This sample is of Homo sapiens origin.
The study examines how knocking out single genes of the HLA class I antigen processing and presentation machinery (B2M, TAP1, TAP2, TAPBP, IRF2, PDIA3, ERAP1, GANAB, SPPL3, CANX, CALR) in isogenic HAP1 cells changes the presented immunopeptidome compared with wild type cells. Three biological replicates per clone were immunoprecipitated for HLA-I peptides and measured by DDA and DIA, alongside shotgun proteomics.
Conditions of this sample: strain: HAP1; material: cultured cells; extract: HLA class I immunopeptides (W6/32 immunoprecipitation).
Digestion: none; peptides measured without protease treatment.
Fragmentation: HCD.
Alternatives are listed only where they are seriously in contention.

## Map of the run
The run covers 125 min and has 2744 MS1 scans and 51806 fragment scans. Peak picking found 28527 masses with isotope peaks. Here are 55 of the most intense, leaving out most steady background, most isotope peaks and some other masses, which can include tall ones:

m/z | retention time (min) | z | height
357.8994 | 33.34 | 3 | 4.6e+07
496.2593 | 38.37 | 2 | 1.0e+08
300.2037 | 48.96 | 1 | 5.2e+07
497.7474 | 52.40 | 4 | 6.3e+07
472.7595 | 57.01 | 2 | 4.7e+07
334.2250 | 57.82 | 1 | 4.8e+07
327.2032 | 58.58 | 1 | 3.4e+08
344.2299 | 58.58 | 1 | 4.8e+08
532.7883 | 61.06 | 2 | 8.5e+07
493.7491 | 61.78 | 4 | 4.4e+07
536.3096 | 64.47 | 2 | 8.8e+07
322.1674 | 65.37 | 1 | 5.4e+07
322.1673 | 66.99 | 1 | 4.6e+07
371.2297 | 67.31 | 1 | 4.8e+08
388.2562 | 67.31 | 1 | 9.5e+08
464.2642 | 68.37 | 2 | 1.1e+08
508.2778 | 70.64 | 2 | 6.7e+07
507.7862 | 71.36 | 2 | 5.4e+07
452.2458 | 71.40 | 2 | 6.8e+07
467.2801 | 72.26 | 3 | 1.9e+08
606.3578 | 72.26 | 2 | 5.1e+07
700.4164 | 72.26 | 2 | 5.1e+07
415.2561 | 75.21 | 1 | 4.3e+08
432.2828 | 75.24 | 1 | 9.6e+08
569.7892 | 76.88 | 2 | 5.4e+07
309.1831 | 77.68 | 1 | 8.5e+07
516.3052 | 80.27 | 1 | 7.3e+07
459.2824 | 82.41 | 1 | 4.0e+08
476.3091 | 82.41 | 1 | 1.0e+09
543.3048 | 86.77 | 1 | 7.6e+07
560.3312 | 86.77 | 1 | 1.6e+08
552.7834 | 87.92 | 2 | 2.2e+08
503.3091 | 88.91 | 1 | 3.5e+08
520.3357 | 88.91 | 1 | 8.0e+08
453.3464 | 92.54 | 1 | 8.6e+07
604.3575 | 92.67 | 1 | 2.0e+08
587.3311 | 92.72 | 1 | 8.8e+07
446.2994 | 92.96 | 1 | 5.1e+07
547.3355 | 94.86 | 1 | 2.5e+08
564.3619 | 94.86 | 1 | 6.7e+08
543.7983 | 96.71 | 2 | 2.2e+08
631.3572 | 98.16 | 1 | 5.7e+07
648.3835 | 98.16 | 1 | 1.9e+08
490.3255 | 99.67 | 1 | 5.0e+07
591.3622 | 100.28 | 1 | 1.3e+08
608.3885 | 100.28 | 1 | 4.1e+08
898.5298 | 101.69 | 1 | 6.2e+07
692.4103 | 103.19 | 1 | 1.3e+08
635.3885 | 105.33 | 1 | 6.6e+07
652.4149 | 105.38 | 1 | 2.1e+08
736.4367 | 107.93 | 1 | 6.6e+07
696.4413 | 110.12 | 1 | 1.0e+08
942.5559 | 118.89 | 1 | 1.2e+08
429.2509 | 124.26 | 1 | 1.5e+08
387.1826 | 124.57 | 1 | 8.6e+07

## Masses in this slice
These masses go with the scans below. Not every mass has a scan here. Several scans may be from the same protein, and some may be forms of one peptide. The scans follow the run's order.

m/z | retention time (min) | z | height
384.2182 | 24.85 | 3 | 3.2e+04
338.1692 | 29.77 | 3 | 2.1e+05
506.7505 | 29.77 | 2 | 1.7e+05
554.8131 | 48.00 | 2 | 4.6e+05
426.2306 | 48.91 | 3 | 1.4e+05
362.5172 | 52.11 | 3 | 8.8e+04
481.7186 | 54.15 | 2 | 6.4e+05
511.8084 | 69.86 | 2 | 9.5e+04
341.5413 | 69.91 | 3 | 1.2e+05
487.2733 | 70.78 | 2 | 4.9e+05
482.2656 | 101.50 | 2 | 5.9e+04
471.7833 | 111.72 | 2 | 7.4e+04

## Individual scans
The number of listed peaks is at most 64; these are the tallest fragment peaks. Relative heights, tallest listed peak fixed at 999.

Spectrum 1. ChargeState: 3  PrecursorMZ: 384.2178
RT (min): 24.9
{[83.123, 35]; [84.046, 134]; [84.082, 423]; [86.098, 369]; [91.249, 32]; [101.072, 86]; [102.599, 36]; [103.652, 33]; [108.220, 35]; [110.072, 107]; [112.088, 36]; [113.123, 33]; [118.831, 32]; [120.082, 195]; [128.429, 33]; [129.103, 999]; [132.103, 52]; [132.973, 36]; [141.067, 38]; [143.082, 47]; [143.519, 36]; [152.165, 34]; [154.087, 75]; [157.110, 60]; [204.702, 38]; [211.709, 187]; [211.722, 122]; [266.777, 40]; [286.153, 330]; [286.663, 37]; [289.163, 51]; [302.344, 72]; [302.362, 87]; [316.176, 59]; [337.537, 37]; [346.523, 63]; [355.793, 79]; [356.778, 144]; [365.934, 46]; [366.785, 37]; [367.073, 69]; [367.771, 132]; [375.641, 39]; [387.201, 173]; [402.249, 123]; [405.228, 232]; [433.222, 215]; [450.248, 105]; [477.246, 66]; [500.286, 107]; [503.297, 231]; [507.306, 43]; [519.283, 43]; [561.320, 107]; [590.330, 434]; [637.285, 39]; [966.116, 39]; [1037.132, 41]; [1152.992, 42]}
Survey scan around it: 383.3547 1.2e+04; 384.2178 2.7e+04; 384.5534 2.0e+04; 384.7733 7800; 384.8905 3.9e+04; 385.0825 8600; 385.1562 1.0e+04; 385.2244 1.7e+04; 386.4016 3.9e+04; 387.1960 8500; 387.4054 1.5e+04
Fragment matches: 84.046 -> imm E-H2O | 84.082 -> imm K-NH3 | 86.098 -> imm L/I | 112.088 -> imm R-NH3 | 120.082 -> imm F | 132.103 -> y1 | 286.153 -> b2 | 286.663 -> y5-H2O++ | 402.249 -> y3 | 405.228 -> a3 | 433.222 -> b3 | 503.297 -> y4 | 561.320 -> b4 | 590.330 -> y5
Proposed peptide: REFKSTNRL
Probability correct: 0.99
Close rivals: none in contention
From: SWI/SNF-related matrix-associated actin-dependent regulator of chromatin subfamily A member 1 (SMARCA1, P28370)

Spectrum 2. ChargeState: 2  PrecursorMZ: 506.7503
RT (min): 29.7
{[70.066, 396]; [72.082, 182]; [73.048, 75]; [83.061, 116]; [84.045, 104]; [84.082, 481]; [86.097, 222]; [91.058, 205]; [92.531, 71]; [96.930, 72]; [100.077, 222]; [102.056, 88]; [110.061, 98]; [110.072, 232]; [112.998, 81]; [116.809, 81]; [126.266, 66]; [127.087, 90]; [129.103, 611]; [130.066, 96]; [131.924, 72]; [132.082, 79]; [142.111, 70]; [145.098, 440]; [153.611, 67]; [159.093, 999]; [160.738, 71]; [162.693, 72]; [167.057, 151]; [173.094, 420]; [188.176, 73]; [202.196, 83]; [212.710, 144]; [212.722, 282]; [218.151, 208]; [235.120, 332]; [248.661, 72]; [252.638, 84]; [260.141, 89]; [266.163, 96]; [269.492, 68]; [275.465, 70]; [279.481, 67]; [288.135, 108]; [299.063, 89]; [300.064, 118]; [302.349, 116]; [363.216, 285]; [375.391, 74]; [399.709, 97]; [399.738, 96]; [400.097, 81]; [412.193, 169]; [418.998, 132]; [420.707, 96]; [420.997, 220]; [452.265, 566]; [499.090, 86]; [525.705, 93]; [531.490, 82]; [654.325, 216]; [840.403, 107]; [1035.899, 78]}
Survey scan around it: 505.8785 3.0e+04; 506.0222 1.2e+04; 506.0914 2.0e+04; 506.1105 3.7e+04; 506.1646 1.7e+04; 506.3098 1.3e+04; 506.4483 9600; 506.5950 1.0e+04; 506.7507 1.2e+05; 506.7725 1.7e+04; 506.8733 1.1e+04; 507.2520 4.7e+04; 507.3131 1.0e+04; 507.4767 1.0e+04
Fragment matches: 70.066 -> imm P | 84.082 -> imm K-NH3 | 110.072 -> imm H | 145.098 -> a2 | 159.093 -> imm W | 173.094 -> b2 | 218.151 -> y2 | 363.216 -> int PHK | 412.193 -> y7-NH3++ | 420.707 -> y7++ | 452.265 -> y4 | 654.325 -> y6 | 840.403 -> y7
Proposed peptide: ATWSDPHKA
Probability correct: 0.95
Close rivals: none in contention
From: L-xylulose reductase (DCXR, Q7Z4W1)

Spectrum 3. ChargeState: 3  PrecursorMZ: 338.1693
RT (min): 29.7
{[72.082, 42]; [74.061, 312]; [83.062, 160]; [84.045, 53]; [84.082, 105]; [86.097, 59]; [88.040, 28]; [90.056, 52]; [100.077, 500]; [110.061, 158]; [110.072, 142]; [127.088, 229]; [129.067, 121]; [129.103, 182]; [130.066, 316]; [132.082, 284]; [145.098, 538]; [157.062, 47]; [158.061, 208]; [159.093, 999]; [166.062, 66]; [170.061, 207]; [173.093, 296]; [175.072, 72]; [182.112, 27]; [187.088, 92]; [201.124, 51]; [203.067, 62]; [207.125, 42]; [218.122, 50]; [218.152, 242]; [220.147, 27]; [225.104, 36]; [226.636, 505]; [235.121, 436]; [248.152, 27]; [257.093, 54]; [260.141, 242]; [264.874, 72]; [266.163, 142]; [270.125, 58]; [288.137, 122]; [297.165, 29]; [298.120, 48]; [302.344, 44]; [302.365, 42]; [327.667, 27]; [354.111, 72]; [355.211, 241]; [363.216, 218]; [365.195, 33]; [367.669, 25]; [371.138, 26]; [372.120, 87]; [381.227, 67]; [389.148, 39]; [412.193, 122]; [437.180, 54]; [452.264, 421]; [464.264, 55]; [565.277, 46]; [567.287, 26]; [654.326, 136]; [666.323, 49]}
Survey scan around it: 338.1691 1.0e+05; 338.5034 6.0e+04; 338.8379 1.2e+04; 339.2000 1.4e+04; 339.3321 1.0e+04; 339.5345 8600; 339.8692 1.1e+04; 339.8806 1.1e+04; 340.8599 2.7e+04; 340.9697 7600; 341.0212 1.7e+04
The same neutral mass as scan 2, at another charge and at about the same time. Recurring here: scan 2's b2, y2, y4 and y6.
Fragment matches: 74.061 -> imm T | 84.082 -> imm K-NH3 | 88.040 -> imm D | 90.056 -> y1 | 110.072 -> imm H | 145.098 -> a2 | 159.093 -> imm W | 173.093 -> b2 | 175.072 -> int SD-CO | 201.124 -> y2-NH3 | 203.067 -> int SD | 207.125 -> int PH-CO | 218.122 -> y4-NH3++ | 218.152 -> y2 | 226.636 -> y4++ | 235.121 -> int PH | 260.141 -> int TW-CO | 266.163 -> int HK | 270.125 -> int TW-H2O | 288.137 -> int TW | 327.667 -> y6++ | 355.211 -> y3 | 363.216 -> int PHK | 371.138 -> int WSD-H2O | 389.148 -> int WSD | 412.193 -> y7-NH3++ | 437.180 -> int SDPH | 452.264 -> y4 | 654.326 -> y6
Proposed peptide: ATWSDPHKA
Probability correct: 0.99
Close rivals: none in contention
From: L-xylulose reductase (DCXR, Q7Z4W1)

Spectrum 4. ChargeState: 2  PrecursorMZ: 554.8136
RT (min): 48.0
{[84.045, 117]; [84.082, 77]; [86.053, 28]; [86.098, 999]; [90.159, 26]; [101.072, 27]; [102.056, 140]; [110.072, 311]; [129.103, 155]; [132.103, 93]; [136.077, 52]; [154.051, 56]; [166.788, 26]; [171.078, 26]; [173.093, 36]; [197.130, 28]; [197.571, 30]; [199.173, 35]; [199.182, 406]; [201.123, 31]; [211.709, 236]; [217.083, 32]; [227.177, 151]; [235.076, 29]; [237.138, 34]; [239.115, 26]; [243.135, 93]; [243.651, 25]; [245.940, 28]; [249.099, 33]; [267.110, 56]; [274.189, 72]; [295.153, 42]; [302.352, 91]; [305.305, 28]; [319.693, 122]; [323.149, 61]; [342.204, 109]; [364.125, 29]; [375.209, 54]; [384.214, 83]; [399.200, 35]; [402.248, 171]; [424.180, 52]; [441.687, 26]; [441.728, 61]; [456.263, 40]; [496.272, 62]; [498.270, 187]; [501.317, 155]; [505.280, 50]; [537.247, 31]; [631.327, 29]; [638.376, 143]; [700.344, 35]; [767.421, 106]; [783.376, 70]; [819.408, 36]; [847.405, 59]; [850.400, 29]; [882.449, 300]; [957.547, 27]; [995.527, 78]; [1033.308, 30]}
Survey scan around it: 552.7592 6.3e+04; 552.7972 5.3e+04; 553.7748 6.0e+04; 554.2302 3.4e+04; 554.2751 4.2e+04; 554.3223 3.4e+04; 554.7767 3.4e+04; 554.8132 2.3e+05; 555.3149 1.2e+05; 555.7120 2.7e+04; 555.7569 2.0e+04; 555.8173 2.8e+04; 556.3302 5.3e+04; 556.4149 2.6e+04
Fragment matches: 84.045 -> imm E-H2O | 86.098 -> imm L/I | 101.072 -> imm Q | 102.056 -> imm E | 110.072 -> imm H | 199.182 -> a2 | 227.177 -> b2 | 237.138 -> int HV | 239.115 -> int EH-CO | 249.099 -> int EH-H2O | 267.110 -> int EH | 274.189 -> y2 | 319.693 -> y5++ | 342.204 -> b3 | 375.209 -> y6-H2O++ | 384.214 -> y6++ | 402.248 -> y3 | 441.728 -> y7++ | 496.272 -> b8++ | 498.270 -> y8++ | 501.317 -> y4 | 638.376 -> y5 | 767.421 -> y6 | 882.449 -> y7 | 995.527 -> y8
Proposed peptide: ILDEHVQRV
Probability correct: 0.99
Close rivals: none in contention
From: Axin-1 (AXIN1, O15169)

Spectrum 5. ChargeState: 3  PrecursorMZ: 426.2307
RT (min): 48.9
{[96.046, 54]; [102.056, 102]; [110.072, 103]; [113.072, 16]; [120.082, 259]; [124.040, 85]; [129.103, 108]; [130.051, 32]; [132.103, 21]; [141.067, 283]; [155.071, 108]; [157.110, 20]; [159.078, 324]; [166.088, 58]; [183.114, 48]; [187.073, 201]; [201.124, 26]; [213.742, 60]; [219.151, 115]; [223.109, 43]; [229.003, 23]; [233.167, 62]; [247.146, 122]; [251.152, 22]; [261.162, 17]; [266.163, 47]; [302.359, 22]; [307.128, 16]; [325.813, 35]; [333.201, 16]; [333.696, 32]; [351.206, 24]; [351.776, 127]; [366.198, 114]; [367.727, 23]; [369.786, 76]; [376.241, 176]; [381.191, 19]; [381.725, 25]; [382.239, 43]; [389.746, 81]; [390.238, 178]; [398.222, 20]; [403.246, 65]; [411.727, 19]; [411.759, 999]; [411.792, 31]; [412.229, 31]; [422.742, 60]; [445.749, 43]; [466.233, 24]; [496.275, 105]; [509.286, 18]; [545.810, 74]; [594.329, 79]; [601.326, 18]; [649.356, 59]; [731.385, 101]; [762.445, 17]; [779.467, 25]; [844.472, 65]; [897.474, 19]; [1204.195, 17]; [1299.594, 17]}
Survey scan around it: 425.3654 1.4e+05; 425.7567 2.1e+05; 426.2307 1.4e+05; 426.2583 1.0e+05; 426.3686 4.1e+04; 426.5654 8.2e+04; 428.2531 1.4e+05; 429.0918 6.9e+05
Fragment matches: 102.056 -> imm E | 110.072 -> imm H | 120.082 -> imm F | 159.078 -> a2 | 166.088 -> y1 | 187.073 -> b2 | 223.109 -> y2 | 351.206 -> y3 | 366.198 -> y6++ | 381.191 -> int HKD | 398.222 -> int FIH | 422.742 -> y7++ | 466.233 -> y4 | 496.275 -> y8++ | 509.286 -> int HKDK | 545.810 -> y9++ | 594.329 -> y5 | 601.326 -> y10-H2O++ | 731.385 -> y6 | 844.472 -> y7
Proposed peptide: GEVFIHKDKGF
Probability correct: 0.99
Close rivals: none in contention
From: Non-POU domain-containing octamer-binding protein (NONO, Q15233)

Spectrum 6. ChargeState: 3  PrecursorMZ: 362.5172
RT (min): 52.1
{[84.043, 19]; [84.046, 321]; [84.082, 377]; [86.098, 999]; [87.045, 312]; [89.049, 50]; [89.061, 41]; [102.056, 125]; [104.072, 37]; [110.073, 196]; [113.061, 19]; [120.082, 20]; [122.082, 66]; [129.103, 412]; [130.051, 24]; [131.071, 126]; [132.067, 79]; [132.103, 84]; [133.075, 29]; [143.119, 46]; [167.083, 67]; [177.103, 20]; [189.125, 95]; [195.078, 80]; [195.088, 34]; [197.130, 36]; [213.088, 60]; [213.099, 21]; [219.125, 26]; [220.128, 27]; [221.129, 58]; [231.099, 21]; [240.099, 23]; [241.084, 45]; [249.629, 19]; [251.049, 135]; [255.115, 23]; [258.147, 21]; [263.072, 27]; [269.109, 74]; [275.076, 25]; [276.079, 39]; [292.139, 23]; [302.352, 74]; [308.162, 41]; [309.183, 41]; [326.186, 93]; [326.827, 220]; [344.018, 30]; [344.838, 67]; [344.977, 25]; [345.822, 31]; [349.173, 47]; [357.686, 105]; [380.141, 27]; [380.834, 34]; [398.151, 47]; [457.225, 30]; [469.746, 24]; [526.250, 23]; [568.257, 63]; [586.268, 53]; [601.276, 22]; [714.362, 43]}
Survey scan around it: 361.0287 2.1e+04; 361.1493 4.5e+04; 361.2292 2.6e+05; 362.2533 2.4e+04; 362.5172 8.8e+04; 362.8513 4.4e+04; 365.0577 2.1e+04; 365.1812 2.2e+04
Fragment matches: 84.046 -> imm E-H2O | 84.082 -> imm K-NH3 | 86.098 -> imm L/I | 102.056 -> a1 | 110.073 -> imm H | 132.103 -> y1 | 189.125 -> y2 | 231.099 -> a2 | 241.084 -> b2-H2O | 326.186 -> y3 | 349.173 -> y6-NH3++ | 357.686 -> y6++ | 380.141 -> int EMH-H2O | 398.151 -> int EMH | 457.225 -> y4 | 469.746 -> y8-H2O++ | 526.250 -> int KEMH | 568.257 -> y5-H2O | 586.268 -> y5 | 714.362 -> y6
Proposed peptide: EEIKEMHGL
Probability correct: 0.99
Close rivals: none in contention
From: BolA-like protein 3 (BOLA3, Q53S33)

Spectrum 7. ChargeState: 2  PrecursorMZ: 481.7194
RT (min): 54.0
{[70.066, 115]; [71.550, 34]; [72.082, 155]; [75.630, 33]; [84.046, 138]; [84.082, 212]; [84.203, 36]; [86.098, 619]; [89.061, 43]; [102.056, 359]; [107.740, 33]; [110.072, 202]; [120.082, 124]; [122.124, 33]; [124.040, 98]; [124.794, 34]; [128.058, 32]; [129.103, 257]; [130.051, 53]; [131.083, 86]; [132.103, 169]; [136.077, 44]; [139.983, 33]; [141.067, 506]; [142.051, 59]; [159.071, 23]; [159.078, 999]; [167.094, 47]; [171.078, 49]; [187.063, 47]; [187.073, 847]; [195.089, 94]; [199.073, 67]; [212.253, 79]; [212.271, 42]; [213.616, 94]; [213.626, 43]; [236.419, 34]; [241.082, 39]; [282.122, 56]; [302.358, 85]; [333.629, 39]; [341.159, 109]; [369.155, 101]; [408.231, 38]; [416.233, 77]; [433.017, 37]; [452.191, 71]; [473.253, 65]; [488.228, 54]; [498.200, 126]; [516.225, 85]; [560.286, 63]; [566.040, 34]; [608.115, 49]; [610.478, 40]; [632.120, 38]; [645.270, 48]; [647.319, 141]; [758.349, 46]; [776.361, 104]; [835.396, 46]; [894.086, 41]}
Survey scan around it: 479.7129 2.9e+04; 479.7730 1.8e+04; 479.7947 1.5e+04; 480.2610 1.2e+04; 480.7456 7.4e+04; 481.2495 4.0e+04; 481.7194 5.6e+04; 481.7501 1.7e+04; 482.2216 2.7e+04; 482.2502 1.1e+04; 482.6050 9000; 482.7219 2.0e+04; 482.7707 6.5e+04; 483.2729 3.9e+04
Fragment matches: 84.046 -> imm E-H2O | 86.098 -> imm L/I | 102.056 -> imm E | 110.072 -> imm H | 120.082 -> imm F | 132.103 -> y1 | 159.078 -> a2 | 167.094 -> int GH-CO | 187.073 -> b2 | 195.089 -> int GH | 282.122 -> int SGH | 333.629 -> b7-H2O++ | 369.155 -> int SSGH | 416.233 -> y3 | 473.253 -> y4 | 560.286 -> y5 | 647.319 -> y6 | 758.349 -> y7-H2O | 776.361 -> y7
Proposed peptide: GEESSGHFL
Probability correct: 0.99
Close rivals: none in contention
From: Sal-like protein 2 (SALL2, Q9Y467)

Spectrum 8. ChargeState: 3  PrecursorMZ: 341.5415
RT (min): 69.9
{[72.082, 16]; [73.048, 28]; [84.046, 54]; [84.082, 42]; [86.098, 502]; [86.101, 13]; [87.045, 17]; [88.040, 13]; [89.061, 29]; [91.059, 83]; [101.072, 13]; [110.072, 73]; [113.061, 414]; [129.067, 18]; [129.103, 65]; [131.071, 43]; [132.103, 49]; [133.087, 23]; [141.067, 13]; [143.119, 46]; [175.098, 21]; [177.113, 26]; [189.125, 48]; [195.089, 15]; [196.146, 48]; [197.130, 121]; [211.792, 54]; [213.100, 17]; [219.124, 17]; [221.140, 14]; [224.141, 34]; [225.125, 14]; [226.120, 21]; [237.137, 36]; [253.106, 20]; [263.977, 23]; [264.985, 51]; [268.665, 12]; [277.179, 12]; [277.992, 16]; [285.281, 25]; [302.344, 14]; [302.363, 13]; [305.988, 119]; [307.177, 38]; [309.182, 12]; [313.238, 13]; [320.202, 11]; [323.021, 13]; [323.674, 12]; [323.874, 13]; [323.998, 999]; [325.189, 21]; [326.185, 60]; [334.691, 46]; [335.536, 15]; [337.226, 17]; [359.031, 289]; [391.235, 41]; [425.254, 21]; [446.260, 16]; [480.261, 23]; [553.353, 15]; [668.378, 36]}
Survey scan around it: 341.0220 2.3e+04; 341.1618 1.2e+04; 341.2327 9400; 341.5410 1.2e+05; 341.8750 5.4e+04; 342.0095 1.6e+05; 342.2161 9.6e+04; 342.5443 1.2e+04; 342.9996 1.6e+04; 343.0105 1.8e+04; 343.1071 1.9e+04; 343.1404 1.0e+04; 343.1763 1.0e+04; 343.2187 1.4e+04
Fragment matches: 72.082 -> imm V | 84.046 -> imm Q-NH3 | 84.082 -> imm K-NH3 | 86.098 -> imm L/I | 88.040 -> imm D | 101.072 -> a1 | 110.072 -> imm H | 132.103 -> y1 | 189.125 -> y2 | 224.141 -> b2-H2O | 225.125 -> b2-NH3 | 268.665 -> y5-NH3++ | 277.179 -> y5++ | 326.185 -> y3 | 334.691 -> y6++ | 335.536 -> parent-H2O+++ | 337.226 -> b3-H2O | 391.235 -> y7++ | 425.254 -> y4 | 446.260 -> b8++ | 480.261 -> int DKVH | 553.353 -> y5 | 668.378 -> y6
Proposed peptide: QLLDKVHGL
Probability correct: 0.99
Close rivals: none in contention
From: EMILIN-3 (EMILIN3, Q9NT22)

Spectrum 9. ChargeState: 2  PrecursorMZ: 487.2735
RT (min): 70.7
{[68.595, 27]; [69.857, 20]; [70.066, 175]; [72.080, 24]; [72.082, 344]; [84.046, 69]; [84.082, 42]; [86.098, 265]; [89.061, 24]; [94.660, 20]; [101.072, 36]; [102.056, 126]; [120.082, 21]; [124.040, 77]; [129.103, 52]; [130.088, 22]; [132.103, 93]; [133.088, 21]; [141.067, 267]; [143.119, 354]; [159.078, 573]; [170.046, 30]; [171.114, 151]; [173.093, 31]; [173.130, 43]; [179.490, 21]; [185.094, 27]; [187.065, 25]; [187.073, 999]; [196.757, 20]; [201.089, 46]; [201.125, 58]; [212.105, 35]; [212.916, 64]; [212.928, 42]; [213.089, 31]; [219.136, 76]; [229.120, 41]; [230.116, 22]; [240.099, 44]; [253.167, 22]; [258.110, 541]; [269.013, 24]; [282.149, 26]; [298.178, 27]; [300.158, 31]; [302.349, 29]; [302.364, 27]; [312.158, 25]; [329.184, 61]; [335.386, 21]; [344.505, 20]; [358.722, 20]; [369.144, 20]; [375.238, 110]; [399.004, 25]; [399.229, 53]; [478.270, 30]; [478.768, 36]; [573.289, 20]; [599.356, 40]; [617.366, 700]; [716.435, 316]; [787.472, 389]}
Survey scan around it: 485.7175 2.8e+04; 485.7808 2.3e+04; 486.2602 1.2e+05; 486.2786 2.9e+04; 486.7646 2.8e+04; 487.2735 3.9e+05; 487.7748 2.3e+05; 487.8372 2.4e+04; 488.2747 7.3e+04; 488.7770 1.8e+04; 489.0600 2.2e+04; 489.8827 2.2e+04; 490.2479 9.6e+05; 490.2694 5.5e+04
Fragment matches: 72.080 -> imm V | 84.046 -> imm E-H2O | 86.098 -> imm L/I | 102.056 -> imm E | 132.103 -> y1 | 143.119 -> int AV-CO | 159.078 -> a2 | 171.114 -> int AV | 173.093 -> int EA-CO | 187.073 -> b2 | 201.089 -> int EA | 201.125 -> y2-H2O | 219.136 -> y2 | 229.120 -> int VE | 230.116 -> a3 | 240.099 -> b3-H2O | 258.110 -> b3 | 282.149 -> int EAV-H2O | 300.158 -> int EAV | 358.722 -> y6++ | 375.238 -> y3 | 478.270 -> parent-H2O++ | 599.356 -> y5-H2O | 617.366 -> y5 | 716.435 -> y6 | 787.472 -> y7
Proposed peptide: GEAVELRSL
Probability correct: 0.99
Close rivals: none in contention
From: Prostamide/prostaglandin F synthase (PRXL2B, Q8TBF2)

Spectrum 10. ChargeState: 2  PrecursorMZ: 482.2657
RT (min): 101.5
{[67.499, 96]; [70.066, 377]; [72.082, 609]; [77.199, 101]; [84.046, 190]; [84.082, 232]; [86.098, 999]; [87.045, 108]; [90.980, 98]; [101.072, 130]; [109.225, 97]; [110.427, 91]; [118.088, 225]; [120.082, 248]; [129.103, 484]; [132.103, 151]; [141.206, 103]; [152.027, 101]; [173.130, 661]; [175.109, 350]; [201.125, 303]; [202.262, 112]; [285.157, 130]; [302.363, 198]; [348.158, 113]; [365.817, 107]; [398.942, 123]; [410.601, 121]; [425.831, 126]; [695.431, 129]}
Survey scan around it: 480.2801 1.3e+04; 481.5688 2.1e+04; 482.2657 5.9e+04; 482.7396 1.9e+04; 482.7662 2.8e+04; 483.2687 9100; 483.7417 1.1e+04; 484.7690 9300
Fragment matches: -
Proposed peptide: no confident match

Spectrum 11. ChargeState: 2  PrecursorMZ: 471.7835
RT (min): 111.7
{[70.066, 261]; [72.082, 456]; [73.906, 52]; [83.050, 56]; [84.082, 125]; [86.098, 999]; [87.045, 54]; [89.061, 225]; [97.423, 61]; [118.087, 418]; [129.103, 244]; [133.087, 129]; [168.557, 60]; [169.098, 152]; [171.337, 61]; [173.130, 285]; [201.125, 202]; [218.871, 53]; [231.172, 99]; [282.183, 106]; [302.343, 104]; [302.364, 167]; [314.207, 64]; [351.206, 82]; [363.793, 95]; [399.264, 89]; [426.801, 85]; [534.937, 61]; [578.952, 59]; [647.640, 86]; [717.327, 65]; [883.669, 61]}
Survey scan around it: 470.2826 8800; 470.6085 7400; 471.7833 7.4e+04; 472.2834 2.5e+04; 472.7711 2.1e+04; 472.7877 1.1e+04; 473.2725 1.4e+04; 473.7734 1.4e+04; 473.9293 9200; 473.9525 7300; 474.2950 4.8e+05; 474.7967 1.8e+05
Fragment matches: 70.066 -> imm P | 72.082 -> imm V | 86.098 -> imm L/I | 118.087 -> y1 | 169.098 -> int PA | 173.130 -> a2 | 201.125 -> b2 | 231.172 -> y2 | 282.183 -> int PAL | 314.207 -> b3 | 399.264 -> y4
Proposed peptide: SLLTEPALV
Probability correct: 0.98
Close rivals: none in contention
From: TBC1 domain family member 9 (TBC1D9, Q6ZT07)

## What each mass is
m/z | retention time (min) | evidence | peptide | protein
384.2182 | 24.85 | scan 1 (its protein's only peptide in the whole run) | REFKSTNRL | SMARCA1 (rests on one peptide)
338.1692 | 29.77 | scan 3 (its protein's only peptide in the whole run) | ATWSDPHKA | DCXR (rests on one peptide)
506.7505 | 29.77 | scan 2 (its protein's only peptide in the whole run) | ATWSDPHKA | DCXR (rests on one peptide)
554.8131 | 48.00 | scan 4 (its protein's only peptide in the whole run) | ILDEHVQRV | AXIN1 (rests on one peptide)
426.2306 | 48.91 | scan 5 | GEVFIHKDKGF | NONO
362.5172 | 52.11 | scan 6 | EEIKEMHGL | BOLA3
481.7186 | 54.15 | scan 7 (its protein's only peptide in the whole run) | GEESSGHFL | SALL2 (rests on one peptide)
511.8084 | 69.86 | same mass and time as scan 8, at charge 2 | QLLDKVHGL | EMILIN3
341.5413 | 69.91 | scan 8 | QLLDKVHGL | EMILIN3
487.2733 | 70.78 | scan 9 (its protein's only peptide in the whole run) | GEAVELRSL | PRXL2B (rests on one peptide)
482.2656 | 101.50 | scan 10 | unknown | -
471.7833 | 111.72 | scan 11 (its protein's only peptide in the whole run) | SLLTEPALV | TBC1D9 (rests on one peptide)